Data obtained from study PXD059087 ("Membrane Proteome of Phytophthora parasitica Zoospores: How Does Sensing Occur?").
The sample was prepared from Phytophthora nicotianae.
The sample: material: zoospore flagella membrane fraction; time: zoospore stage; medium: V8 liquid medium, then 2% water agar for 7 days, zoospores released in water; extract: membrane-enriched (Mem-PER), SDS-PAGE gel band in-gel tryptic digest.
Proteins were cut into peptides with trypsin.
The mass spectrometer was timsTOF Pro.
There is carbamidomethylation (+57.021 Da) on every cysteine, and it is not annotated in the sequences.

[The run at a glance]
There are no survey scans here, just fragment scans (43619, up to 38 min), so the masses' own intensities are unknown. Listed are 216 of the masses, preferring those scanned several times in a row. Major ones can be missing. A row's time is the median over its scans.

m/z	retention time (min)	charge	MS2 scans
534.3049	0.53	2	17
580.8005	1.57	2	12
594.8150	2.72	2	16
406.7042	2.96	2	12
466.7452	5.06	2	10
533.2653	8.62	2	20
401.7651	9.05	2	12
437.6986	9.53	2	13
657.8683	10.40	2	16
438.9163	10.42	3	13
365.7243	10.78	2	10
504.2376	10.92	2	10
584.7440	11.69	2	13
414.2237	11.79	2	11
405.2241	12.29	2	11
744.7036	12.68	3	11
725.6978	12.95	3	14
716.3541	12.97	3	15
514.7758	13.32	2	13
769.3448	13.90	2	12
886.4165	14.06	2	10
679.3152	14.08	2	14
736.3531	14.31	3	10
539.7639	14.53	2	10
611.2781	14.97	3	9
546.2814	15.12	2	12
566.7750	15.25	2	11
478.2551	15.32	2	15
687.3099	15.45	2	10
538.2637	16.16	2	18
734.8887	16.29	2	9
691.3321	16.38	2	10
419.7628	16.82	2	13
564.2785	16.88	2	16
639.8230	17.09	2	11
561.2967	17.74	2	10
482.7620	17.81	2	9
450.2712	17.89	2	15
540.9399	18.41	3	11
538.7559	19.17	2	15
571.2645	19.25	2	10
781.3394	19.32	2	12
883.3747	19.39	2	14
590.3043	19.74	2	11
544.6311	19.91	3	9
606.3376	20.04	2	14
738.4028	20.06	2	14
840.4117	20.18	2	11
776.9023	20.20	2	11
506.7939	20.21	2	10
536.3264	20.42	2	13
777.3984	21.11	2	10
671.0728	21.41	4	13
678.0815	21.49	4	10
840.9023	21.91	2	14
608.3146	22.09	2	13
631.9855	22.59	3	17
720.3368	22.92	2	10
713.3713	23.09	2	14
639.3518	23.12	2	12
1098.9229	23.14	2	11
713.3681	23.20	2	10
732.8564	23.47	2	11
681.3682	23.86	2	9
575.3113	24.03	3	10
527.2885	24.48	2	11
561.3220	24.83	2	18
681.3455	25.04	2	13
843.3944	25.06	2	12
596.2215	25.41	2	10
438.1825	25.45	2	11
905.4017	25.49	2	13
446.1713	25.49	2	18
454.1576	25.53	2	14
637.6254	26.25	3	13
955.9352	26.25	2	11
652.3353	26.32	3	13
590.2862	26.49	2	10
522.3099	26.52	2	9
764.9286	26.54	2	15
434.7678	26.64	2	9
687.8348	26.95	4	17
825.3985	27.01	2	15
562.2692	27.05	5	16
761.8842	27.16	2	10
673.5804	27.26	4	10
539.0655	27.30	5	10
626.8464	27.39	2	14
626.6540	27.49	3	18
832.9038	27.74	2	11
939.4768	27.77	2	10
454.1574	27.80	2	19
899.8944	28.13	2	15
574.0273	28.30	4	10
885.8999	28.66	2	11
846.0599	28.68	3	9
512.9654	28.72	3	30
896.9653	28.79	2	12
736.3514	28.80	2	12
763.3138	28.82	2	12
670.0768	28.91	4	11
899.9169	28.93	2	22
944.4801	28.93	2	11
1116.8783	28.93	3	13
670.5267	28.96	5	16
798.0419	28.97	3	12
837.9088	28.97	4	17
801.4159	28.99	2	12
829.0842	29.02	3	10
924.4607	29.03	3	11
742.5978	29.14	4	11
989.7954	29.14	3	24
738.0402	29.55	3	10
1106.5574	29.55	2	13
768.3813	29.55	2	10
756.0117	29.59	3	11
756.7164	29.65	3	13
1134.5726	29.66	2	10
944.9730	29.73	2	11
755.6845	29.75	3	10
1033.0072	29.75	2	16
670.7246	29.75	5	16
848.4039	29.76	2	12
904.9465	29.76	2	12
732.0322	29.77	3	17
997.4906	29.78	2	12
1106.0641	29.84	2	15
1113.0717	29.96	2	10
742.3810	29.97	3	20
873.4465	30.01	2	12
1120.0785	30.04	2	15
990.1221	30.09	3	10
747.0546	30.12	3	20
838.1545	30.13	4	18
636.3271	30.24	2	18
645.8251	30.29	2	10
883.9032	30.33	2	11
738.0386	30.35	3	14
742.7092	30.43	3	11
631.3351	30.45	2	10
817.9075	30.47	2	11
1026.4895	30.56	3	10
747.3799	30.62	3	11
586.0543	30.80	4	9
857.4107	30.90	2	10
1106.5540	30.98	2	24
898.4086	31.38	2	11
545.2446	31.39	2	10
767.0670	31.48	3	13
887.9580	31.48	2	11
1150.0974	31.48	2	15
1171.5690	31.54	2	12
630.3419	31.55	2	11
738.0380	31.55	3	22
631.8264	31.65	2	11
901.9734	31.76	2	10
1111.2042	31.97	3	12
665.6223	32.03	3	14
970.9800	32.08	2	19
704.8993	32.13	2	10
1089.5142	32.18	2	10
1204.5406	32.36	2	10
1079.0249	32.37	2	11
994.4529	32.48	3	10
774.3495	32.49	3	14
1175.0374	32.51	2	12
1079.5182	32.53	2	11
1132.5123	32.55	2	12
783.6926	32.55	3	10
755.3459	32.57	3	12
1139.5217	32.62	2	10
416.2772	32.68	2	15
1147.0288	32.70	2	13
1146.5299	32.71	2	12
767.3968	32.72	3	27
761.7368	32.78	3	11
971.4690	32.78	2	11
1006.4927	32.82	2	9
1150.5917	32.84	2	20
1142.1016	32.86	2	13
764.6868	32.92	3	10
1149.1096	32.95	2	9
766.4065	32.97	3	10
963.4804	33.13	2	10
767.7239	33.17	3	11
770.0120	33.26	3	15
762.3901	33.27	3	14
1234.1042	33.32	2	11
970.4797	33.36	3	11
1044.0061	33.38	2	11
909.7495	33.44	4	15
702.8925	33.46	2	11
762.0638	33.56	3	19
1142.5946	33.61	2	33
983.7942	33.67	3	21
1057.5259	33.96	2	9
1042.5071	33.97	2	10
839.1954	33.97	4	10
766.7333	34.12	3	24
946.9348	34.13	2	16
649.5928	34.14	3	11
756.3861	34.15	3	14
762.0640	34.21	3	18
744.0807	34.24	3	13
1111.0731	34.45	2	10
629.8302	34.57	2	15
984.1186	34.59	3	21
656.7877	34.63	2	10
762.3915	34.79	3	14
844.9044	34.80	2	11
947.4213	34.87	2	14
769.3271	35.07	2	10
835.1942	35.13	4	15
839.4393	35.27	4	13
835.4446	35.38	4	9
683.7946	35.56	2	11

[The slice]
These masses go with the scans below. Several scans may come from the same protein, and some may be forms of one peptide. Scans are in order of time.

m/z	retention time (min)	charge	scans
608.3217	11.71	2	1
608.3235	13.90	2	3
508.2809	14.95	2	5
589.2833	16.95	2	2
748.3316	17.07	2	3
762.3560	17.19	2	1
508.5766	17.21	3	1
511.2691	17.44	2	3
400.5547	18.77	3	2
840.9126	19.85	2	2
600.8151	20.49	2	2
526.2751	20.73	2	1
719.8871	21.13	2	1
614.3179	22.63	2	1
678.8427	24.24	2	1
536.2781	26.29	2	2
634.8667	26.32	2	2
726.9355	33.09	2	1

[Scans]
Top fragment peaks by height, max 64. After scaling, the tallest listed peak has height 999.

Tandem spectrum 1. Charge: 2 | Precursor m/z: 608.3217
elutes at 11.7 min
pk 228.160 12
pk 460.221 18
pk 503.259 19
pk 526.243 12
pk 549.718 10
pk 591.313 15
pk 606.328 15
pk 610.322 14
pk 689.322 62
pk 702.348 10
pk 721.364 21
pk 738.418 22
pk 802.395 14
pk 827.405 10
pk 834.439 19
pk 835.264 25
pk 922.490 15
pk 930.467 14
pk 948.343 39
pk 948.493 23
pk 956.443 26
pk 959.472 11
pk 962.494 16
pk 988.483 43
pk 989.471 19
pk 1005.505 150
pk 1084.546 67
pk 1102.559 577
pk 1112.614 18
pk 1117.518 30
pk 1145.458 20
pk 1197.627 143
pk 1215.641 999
Candidate: LPGNLDKW[Oxidation]EK
Estimated probability: 75%
Could also be: another sequence or form - 25%
Peak identities:
m/z 606.328: y(4)
m/z 834.439: y(6)
m/z 948.493: y(7)
m/z 1005.505: y(8)
m/z 503.259: y(8)^2+
m/z 1102.559: y(9)
m/z 610.322: b(6)
m/z 738.418: b(7)
m/z 460.221: y(3)-18
m/z 930.467: y(7)-18
m/z 988.483: y(8)-17
m/z 1084.546: y(9)-18
m/z 922.490: b(8)-18
m/z 1215.641: p

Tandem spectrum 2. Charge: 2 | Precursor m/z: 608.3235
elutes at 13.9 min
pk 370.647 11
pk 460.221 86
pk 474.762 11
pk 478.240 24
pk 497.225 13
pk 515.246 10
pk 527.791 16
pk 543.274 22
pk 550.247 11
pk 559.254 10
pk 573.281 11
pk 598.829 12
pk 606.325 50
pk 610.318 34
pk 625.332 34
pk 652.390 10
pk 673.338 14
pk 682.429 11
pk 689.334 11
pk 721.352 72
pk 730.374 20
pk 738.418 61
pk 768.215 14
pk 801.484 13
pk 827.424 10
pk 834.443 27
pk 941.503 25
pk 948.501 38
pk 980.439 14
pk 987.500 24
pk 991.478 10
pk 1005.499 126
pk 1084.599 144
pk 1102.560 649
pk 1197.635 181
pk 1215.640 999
Candidate: LPGNLDKW[Oxidation]EK
Estimated probability: 65%
Could also be: another sequence or form - 35%
Peak identities:
m/z 606.325: y(4)
m/z 721.352: y(5)
m/z 834.443: y(6)
m/z 1005.499: y(8)
m/z 1102.560: y(9)
m/z 610.318: b(6)
m/z 738.418: b(7)
m/z 460.221: y(3)-18
m/z 987.500: y(8)-18
m/z 543.274: y(9)-17^2+
m/z 1215.640: p
m/z 625.332: int(PGNLDK)

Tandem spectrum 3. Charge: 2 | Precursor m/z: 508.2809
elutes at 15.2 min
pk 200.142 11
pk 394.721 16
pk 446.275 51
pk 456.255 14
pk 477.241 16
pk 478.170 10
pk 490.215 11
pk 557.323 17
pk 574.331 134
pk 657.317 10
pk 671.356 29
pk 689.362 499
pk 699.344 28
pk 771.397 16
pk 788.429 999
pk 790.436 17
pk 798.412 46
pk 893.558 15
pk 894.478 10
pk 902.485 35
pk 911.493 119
Candidate: NIVDQSAIR
Estimated probability: 99%
Could also be: none in contention
Peak identities:
m/z 446.275: y(4)
m/z 574.331: y(5)
m/z 689.362: y(6)
m/z 788.429: y(7)
m/z 394.721: y(7)^2+
m/z 657.317: b(6)
m/z 671.356: y(6)-18
m/z 771.397: y(7)-17
m/z 200.142: a(2)

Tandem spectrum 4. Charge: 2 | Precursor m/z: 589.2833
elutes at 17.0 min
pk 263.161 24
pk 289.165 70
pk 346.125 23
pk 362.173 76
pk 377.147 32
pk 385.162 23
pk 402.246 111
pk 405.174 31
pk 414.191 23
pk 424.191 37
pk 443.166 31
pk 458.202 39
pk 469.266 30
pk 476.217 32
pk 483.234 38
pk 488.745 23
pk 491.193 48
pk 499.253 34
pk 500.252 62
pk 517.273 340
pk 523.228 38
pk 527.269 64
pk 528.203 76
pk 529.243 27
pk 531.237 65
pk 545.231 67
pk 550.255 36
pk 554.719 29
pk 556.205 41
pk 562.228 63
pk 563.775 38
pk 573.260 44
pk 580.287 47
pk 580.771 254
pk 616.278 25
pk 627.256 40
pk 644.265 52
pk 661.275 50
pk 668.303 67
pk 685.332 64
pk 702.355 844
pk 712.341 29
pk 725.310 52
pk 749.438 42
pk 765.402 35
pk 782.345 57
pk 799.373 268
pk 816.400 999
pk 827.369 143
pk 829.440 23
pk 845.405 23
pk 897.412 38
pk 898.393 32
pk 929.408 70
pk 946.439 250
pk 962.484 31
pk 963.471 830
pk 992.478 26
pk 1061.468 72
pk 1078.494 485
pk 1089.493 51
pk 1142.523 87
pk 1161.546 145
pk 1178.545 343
Candidate: VDFNNADLNR
Estimated probability: 99%
Could also be: none in contention
Peak identities:
m/z 289.165: y(2)
m/z 402.246: y(3)
m/z 517.273: y(4)
m/z 702.355: y(6)
m/z 816.400: y(7)
m/z 963.471: y(8)
m/z 1078.494: y(9)
m/z 362.173: b(3)
m/z 476.217: b(4)
m/z 500.252: y(4)-17
m/z 685.332: y(6)-17
m/z 799.373: y(7)-17
m/z 946.439: y(8)-17
m/z 1061.468: y(9)-17
m/z 531.237: y(9)-17^2+
m/z 458.202: b(4)-18
m/z 644.265: b(6)-17
m/z 580.287: p-18^2+
m/z 580.771: p-17^2+
m/z 377.147: int(DFN)
m/z 491.193: int(DFNN)

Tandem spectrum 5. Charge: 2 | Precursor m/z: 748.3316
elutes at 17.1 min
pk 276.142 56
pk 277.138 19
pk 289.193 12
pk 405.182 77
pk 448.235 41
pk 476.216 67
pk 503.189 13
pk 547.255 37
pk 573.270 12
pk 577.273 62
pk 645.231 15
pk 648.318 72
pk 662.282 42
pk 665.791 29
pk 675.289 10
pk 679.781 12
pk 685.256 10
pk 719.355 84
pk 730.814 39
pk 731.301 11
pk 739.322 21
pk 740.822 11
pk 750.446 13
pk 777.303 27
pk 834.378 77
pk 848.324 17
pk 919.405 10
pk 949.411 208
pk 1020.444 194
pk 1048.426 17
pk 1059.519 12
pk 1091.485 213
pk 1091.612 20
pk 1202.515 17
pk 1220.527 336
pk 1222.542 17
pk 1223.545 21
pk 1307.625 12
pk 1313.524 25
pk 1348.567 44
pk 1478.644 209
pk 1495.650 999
Candidate: FQEAADDAAECIR
Estimated probability: 99%
Could also be: none in contention
Peak identities:
m/z 448.235: y(3)
m/z 577.273: y(4)
m/z 648.318: y(5)
m/z 719.355: y(6)
m/z 834.378: y(7)
m/z 949.411: y(8)
m/z 1020.444: y(9)
m/z 1091.485: y(10)
m/z 1220.527: y(11)
m/z 1348.567: y(12)
m/z 405.182: b(3)
m/z 476.216: b(4)
m/z 547.255: b(5)
m/z 662.282: b(6)
m/z 777.303: b(7)
m/z 1048.426: b(10)
m/z 1202.515: y(11)-18
m/z 665.791: y(12)-18^2+
m/z 739.322: p-18^2+
m/z 1495.650: p

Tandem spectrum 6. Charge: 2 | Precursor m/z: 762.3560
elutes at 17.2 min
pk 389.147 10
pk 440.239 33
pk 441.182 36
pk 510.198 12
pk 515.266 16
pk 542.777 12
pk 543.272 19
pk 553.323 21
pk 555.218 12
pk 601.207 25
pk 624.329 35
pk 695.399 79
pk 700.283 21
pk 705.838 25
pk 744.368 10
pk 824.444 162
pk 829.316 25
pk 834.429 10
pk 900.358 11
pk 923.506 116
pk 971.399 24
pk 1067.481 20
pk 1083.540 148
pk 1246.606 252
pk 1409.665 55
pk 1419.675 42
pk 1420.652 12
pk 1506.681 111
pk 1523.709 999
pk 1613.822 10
Candidate: NYYCVEAAIHQR
Estimated probability: 99%
Could also be: none in contention
Peak identities:
m/z 440.239: y(3)
m/z 553.323: y(4)
m/z 695.399: y(6)
m/z 824.444: y(7)
m/z 923.506: y(8)
m/z 1083.540: y(9)
m/z 1246.606: y(10)
m/z 1409.665: y(11)
m/z 441.182: b(3)
m/z 601.207: b(4)
m/z 700.283: b(5)
m/z 829.316: b(6)
m/z 900.358: b(7)
m/z 971.399: b(8)
m/z 1523.709: p

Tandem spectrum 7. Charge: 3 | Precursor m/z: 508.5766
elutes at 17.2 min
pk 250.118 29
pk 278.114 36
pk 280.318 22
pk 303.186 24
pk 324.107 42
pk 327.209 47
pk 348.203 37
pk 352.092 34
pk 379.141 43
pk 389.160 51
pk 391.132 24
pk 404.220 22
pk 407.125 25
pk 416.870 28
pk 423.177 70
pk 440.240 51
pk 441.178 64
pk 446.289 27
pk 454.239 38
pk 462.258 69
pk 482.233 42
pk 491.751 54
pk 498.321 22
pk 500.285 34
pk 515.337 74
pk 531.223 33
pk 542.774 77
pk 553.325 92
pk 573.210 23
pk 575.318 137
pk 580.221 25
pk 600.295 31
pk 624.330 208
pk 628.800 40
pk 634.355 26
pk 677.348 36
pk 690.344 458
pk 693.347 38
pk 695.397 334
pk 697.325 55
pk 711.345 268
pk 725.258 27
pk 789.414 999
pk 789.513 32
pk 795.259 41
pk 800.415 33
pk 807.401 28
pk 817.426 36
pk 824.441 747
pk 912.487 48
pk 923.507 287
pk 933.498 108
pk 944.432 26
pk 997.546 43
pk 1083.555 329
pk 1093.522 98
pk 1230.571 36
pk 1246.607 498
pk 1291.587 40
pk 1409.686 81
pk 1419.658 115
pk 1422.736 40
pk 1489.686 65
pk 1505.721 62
Same neutral mass as scan 6, at another charge and at about the same time. Shared peaks include that scan's y(3), y(4), y(6), y(7), y(8), y(9), y(10) and y(11).
Candidate: NYYCVEAAIHQR
Estimated probability: 99%
Could also be: none in contention
Peak identities:
m/z 440.240: y(3)
m/z 553.325: y(4)
m/z 695.397: y(6)
m/z 348.203: y(6)^2+
m/z 824.441: y(7)
m/z 923.507: y(8)
m/z 462.258: y(8)^2+
m/z 1083.555: y(9)
m/z 1246.607: y(10)
m/z 1409.686: y(11)
m/z 278.114: b(2)
m/z 441.178: b(3)
m/z 807.401: y(7)-17
m/z 250.118: a(2)

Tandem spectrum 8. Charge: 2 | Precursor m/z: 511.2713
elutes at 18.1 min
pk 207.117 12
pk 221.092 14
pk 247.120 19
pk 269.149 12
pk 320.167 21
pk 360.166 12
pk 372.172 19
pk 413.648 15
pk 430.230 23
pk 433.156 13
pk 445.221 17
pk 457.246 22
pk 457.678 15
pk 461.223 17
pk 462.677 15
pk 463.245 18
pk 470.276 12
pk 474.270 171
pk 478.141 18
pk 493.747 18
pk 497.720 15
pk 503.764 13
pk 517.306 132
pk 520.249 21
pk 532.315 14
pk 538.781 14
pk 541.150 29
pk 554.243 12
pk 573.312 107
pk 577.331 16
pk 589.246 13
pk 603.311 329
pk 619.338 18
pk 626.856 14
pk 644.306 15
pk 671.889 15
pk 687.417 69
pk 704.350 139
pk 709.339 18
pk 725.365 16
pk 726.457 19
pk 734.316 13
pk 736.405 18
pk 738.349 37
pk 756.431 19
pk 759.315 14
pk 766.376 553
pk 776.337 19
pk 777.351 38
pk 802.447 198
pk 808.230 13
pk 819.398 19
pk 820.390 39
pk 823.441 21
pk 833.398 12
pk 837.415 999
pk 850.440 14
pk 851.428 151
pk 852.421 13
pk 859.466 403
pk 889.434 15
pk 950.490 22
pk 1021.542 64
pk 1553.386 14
Candidate: ALAYEGLER
Estimated probability: 99%
Could also be: none in contention
Peak identities:
m/z 474.270: y(4)
m/z 603.311: y(5)
m/z 766.376: y(6)
m/z 837.415: y(7)
m/z 950.490: y(8)
m/z 457.246: y(4)-17
m/z 819.398: y(7)-18
m/z 820.390: y(7)-17
m/z 1021.542: p

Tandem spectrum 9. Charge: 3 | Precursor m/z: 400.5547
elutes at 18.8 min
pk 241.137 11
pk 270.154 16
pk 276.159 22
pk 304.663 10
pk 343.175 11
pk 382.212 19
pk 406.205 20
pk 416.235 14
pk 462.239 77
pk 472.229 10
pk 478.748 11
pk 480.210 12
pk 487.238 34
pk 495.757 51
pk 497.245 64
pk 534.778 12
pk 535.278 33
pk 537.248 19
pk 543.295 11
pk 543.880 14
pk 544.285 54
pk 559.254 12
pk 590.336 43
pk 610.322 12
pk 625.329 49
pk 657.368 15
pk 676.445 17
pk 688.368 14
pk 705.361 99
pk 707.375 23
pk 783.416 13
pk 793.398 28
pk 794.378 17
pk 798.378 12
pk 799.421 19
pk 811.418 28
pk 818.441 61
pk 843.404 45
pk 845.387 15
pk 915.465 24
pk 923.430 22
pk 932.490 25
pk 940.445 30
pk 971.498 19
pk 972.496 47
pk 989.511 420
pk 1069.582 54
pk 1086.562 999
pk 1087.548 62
Candidate: LPGNLDKWEK
Estimated probability: 99%
Could also be: none in contention
Peak identities:
m/z 276.159: y(2)
m/z 462.239: y(3)
m/z 590.336: y(4)
m/z 705.361: y(5)
m/z 818.441: y(6)
m/z 932.490: y(7)
m/z 989.511: y(8)
m/z 1086.562: y(9)
m/z 382.212: b(4)
m/z 610.322: b(6)
m/z 915.465: y(7)-17
m/z 971.498: y(8)-18
m/z 972.496: y(8)-17
m/z 534.778: y(9)-18^2+
m/z 535.278: y(9)-17^2+
m/z 543.295: int(LDKW)
m/z 559.254: int(DKWE)

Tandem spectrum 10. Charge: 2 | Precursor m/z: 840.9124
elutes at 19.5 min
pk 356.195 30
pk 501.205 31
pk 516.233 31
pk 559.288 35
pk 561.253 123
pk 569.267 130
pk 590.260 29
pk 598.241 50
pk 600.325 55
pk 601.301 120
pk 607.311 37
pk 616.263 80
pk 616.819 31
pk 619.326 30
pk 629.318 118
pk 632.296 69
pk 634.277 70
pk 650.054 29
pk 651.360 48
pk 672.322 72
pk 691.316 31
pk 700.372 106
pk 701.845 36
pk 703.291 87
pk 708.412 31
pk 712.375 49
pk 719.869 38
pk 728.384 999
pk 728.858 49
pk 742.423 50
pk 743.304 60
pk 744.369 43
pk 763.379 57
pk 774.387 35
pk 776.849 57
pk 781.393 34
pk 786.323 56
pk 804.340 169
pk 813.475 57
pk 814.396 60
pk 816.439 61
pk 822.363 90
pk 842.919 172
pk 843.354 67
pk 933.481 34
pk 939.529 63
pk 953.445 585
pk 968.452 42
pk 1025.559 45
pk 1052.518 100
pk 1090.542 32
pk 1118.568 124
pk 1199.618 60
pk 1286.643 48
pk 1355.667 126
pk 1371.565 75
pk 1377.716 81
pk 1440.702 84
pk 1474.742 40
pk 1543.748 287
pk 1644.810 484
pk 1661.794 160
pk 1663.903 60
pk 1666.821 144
Candidate: KEEEIVIPSSSSSTST
Estimated probability: 98%
Could also be: none in contention
Peak identities:
m/z 743.304: y(8)
m/z 953.445: y(10)
m/z 1052.518: y(11)
m/z 516.233: b(4)
m/z 629.318: b(5)
m/z 728.384: b(6)
m/z 1025.559: b(9)
m/z 1199.618: b(11)
m/z 600.325: b(11)^2+
m/z 1286.643: b(12)
m/z 1474.742: b(14)
m/z 781.393: b(15)^2+
m/z 822.363: y(9)-18
m/z 1355.667: b(13)-18
m/z 728.858: b(14)-18^2+
m/z 1543.748: b(15)-18

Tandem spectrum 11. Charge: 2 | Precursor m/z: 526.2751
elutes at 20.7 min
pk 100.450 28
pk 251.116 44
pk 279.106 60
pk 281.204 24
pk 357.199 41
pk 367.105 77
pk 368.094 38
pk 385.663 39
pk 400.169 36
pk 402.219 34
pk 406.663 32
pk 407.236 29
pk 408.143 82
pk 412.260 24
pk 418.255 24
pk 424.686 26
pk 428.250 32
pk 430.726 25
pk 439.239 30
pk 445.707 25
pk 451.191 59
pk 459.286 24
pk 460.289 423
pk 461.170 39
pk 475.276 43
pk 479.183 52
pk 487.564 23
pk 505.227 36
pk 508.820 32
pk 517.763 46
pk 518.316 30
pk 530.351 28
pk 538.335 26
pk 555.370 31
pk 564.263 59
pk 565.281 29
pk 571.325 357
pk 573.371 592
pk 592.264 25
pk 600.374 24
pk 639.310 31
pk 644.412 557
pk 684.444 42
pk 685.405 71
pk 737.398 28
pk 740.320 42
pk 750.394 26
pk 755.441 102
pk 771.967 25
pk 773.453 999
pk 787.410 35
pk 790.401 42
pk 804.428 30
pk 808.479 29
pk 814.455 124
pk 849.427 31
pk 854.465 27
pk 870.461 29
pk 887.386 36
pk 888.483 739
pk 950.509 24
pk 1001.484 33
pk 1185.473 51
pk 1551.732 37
Candidate: YDEALATLR
Estimated probability: 99%
Could also be: none in contention
Peak identities:
m/z 460.289: y(4)
m/z 573.371: y(5)
m/z 644.412: y(6)
m/z 773.453: y(7)
m/z 888.483: y(8)
m/z 408.143: b(3)
m/z 479.183: b(4)
m/z 592.264: b(5)
m/z 555.370: y(5)-18
m/z 755.441: y(7)-18
m/z 870.461: y(8)-18
m/z 461.170: b(4)-18
m/z 517.763: p-17^2+

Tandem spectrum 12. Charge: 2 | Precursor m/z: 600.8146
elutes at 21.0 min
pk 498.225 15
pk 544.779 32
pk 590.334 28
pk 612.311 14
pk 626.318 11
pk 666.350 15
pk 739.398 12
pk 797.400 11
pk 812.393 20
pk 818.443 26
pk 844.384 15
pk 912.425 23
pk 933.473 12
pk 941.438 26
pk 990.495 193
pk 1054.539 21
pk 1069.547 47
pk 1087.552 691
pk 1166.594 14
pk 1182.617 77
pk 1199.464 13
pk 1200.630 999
Relative to scan 9, this peptide measures about 0.97 Da heavier. Shared peaks include scan 9's y(4) and y(6). Shifted by that mass: scan 9's y(7) to 933.473, y(8) to 990.495, y(9) to 1087.552.
Candidate: LPGN[Deamidated]LDKWEK
Estimated probability: 98%
Could also be: none in contention
Peak identities:
m/z 590.334: y(4)
m/z 818.443: y(6)
m/z 933.473: y(7)
m/z 990.495: y(8)
m/z 1087.552: y(9)
m/z 739.398: b(7)
m/z 1054.539: b(9)
m/z 1069.547: y(9)-18
m/z 1200.630: p
m/z 498.225: int(PGN[Deamidated]LD)
m/z 626.318: int(PGN[Deamidated]LDK)

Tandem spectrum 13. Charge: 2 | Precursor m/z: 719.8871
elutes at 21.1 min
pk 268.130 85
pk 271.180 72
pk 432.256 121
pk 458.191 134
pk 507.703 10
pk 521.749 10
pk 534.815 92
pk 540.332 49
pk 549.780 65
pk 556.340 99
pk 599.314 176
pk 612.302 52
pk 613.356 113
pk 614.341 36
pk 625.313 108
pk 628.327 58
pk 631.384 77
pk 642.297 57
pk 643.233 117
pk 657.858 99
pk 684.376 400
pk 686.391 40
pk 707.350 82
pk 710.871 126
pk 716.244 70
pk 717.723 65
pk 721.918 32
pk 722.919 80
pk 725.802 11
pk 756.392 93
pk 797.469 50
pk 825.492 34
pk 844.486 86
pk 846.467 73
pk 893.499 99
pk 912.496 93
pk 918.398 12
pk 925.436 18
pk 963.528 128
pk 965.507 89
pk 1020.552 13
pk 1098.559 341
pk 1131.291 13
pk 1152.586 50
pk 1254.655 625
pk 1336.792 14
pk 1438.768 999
Candidate: AIGVGEDLAHTSIR
Estimated probability: 80%
Could also be: another sequence or form - 20%
Peak identities:
m/z 684.376: y(6)
m/z 797.469: y(7)
m/z 912.496: y(8)
m/z 1098.559: y(10)
m/z 549.780: y(10)^2+
m/z 599.314: y(11)^2+
m/z 1254.655: y(12)
m/z 642.297: b(7)
m/z 271.180: y(2)-17
m/z 710.871: p-18^2+
m/z 1438.768: p

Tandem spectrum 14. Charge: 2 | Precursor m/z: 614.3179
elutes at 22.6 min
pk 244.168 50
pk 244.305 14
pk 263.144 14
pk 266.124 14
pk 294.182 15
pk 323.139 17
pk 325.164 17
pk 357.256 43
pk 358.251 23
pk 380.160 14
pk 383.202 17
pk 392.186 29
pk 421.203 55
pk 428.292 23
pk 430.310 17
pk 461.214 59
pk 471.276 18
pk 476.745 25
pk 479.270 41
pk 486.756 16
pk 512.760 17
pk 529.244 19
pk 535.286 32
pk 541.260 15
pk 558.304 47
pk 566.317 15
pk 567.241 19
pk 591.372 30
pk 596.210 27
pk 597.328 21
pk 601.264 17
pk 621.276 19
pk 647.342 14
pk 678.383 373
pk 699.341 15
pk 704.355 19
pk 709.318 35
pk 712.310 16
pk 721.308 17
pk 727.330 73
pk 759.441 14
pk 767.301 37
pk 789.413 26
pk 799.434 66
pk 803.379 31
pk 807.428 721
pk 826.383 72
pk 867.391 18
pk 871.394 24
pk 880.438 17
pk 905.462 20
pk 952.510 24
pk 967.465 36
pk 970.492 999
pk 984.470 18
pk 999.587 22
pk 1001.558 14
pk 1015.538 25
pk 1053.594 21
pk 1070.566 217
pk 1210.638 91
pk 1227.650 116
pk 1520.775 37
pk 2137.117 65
Candidate: ASVYESYALPK
Estimated probability: 99%
Could also be: none in contention
Peak identities:
m/z 244.168: y(2)
m/z 357.256: y(3)
m/z 428.292: y(4)
m/z 678.383: y(6)
m/z 807.428: y(7)
m/z 970.492: y(8)
m/z 535.286: y(9)^2+
m/z 421.203: b(4)
m/z 871.394: b(8)
m/z 984.470: b(9)
m/z 789.413: y(7)-18
m/z 476.745: y(8)-18^2+
m/z 392.186: int(VYE)

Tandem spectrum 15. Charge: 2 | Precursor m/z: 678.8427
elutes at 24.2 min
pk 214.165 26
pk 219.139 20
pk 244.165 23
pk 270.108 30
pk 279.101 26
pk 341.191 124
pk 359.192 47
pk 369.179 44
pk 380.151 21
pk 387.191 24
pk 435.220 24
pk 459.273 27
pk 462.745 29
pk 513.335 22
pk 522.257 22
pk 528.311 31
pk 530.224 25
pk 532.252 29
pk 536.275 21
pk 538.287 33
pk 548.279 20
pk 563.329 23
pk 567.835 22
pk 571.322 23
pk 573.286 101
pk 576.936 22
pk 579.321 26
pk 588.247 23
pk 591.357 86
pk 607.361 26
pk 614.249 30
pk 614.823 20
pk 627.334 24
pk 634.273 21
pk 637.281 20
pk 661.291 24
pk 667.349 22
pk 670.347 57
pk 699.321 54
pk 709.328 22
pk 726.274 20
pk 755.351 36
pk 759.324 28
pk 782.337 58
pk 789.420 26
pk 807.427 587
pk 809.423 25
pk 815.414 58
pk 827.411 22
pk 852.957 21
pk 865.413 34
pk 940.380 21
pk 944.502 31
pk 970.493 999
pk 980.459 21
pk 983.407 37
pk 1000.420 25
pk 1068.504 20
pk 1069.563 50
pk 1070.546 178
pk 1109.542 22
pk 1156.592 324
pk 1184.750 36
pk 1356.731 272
Compared with scan 14, the neutral mass is about 129.05 Da heavier. The peaks in common include that scan's y(2), y(7) and y(8).
Candidate: EASVYESYALPK
Estimated probability: 99%
Could also be: none in contention
Peak identities:
m/z 244.165: y(2)
m/z 591.357: y(5)
m/z 807.427: y(7)
m/z 970.493: y(8)
m/z 1069.563: y(9)
m/z 1156.592: y(10)
m/z 387.191: b(4)
m/z 1000.420: b(9)
m/z 789.420: y(7)-18
m/z 270.108: b(3)-18
m/z 369.179: b(4)-18
m/z 661.291: b(6)-18
m/z 359.192: a(4)

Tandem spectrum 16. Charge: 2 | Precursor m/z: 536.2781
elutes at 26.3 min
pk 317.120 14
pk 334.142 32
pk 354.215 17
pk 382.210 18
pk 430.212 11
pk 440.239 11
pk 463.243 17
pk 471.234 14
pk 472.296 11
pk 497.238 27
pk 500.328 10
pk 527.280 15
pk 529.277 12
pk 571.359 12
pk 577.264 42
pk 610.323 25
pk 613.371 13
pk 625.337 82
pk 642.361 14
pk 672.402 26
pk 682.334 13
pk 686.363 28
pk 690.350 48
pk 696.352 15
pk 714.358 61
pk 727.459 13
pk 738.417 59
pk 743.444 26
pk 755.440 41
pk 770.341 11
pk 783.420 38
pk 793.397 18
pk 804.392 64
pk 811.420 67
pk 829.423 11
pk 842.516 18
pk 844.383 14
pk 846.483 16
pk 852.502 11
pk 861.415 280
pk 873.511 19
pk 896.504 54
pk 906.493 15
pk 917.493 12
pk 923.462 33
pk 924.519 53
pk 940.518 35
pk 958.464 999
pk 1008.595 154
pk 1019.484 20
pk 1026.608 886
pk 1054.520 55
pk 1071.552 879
Compared with scan 9, this peptide measures about 128.10 Da lighter. Recurring here: scan 9's b(4) and b(6). Shifted by that mass: that scan's y(3) to 334.142 (y(2) here), y(5) to 577.264 (y(4) here), y(6) to 690.350 (y(5) here), y(7) to 804.392 (y(6) here), y(8) to 861.415 (y(7) here).
Candidate: LPGNLDKWE
Estimated probability: 99%
Could also be: none in contention
Peak identities:
m/z 334.142: y(2)
m/z 577.264: y(4)
m/z 690.350: y(5)
m/z 804.392: y(6)
m/z 861.415: y(7)
m/z 958.464: y(8)
m/z 382.210: b(4)
m/z 610.323: b(6)
m/z 738.417: b(7)
m/z 844.383: y(7)-17
m/z 906.493: b(8)-18
m/z 354.215: a(4)
m/z 527.280: p-18^2+
m/z 1071.552: p
m/z 430.212: int(DKW)
m/z 497.238: int(PGNLD)
m/z 625.337: int(PGNLDK)

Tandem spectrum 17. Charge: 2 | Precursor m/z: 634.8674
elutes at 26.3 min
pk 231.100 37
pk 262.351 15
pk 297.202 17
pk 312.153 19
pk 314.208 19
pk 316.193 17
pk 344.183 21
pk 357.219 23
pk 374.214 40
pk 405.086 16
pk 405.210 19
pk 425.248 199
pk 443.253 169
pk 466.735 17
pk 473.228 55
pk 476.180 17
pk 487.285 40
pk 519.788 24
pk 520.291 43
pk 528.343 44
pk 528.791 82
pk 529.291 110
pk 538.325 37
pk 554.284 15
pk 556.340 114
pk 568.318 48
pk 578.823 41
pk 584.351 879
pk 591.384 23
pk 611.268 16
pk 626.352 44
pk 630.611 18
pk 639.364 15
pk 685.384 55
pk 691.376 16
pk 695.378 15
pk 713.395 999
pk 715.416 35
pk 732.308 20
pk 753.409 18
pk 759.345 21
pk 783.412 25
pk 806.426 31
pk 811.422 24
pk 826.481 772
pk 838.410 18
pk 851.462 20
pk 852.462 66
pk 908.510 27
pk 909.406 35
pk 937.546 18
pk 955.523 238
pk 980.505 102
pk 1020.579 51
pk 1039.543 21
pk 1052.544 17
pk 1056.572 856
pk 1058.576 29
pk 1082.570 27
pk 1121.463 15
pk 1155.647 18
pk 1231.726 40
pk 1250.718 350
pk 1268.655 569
Candidate: LVTEIEPLQAR
Estimated probability: 99%
Could also be: none in contention
Peak identities:
m/z 374.214: y(3)
m/z 584.351: y(5)
m/z 713.395: y(6)
m/z 826.481: y(7)
m/z 955.523: y(8)
m/z 1056.572: y(9)
m/z 528.791: y(9)^2+
m/z 1155.647: y(10)
m/z 314.208: b(3)
m/z 443.253: b(4)
m/z 556.340: b(5)
m/z 685.384: b(6)
m/z 695.378: y(6)-18
m/z 1039.543: y(9)-17
m/z 519.788: y(9)-18^2+
m/z 538.325: b(5)-18
m/z 528.343: a(5)
m/z 626.352: p-17^2+
m/z 231.100: int(TE)
m/z 344.183: int(TEI)
m/z 473.228: int(TEIE)

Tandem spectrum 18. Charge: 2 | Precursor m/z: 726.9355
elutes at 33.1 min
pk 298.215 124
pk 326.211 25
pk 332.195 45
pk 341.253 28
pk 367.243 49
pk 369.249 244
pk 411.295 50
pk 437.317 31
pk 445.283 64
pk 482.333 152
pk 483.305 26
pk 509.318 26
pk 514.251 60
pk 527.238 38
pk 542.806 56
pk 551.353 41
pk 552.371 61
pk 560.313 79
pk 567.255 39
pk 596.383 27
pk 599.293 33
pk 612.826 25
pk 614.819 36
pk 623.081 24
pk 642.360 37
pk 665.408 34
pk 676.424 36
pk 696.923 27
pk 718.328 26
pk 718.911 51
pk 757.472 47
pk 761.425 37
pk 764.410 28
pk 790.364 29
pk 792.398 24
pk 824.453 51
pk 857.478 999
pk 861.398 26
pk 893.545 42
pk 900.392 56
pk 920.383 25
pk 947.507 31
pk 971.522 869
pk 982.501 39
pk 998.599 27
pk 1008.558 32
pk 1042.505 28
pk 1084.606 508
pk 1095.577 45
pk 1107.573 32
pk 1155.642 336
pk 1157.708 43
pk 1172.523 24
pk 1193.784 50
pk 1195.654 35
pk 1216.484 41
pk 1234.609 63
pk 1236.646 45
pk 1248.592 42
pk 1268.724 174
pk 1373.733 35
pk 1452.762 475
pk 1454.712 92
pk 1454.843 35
Candidate: ALLAINPSIDIANK
Estimated probability: 90%
Could also be: none in contention
Peak identities:
m/z 332.195: y(3)
m/z 445.283: y(4)
m/z 560.313: y(5)
m/z 857.478: y(8)
m/z 971.522: y(9)
m/z 1084.606: y(10)
m/z 542.806: y(10)^2+
m/z 1155.642: y(11)
m/z 1268.724: y(12)
m/z 298.215: b(3)
m/z 369.249: b(4)
m/z 482.333: b(5)
m/z 596.383: b(6)
m/z 893.545: b(9)
m/z 1008.558: b(10)

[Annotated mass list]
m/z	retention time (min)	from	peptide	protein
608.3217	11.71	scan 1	LPGNLDKW[Oxidation]EK (uncertain)	PDEase domain-containing protein (A0A0W8DNU6), if the peptide is right
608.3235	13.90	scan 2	LPGNLDKW[Oxidation]EK (uncertain)	PDEase domain-containing protein (A0A0W8DNU6), if the peptide is right
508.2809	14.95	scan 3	NIVDQSAIR	40S ribosomal protein S26 (W2L091)
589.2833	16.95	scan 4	VDFNNADLNR	Hsp70-Hsp90 organising protein (W2GQV5)
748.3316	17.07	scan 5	FQEAADDAAECIR	Hsp70-Hsp90 organising protein (W2GQV5)
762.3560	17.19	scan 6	NYYCVEAAIHQR	40S ribosomal protein S26 (W2L091)
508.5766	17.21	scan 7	NYYCVEAAIHQR	40S ribosomal protein S26 (W2L091)
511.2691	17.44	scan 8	ALAYEGLER	Hsp70-Hsp90 organising protein (W2GQV5)
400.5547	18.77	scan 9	LPGNLDKWEK	PDEase domain-containing protein (A0A0W8DNU6)
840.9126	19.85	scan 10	KEEEIVIPSSSSSTST	PDEase domain-containing protein (A0A0W8DNU6)
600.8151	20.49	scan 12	LPGN[Deamidated]LDKWEK	PDEase domain-containing protein (A0A0W8DNU6)
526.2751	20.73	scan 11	YDEALATLR	Hsp70-Hsp90 organising protein (W2GQV5)
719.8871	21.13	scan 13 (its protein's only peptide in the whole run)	AIGVGEDLAHTSIR (uncertain)	cysteine desulfurase (W2GBN6), if the peptide is right (rests on one peptide)
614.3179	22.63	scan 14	ASVYESYALPK	40S ribosomal protein S26 (W2L091)
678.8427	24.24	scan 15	EASVYESYALPK	40S ribosomal protein S26 (W2L091)
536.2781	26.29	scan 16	LPGNLDKWE	PDEase domain-containing protein (A0A0W8DNU6)
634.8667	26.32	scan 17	LVTEIEPLQAR	Hsp70-Hsp90 organising protein (W2GQV5)
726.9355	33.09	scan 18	ALLAINPSIDIANK	Hsp70-Hsp90 organising protein (W2GQV5)

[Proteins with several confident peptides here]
- Scans 3, 6, 7, 14 and 15: 4 peptides of 40S ribosomal protein S26 (AM587_10015411, W2L091). These scans cover residues 43-51, 55-66 and 71-82 of its 107 residues.
- Scans 4, 5, 8, 11, 17 and 18: 6 peptides of Hsp70-Hsp90 organising protein (AM588_10003564, W2GQV5). These scans cover residues 56-68, 90-98, 103-123, 216-224 and 234-247 of its 263 residues.
- Scans 9, 10, 12 and 16: 3 peptides of PDEase domain-containing protein (AM588_10007325, A0A0W8DNU6). These scans cover residues 108-123 and 139-148 of its 155 residues. Scans 1 and 2 may belong here too.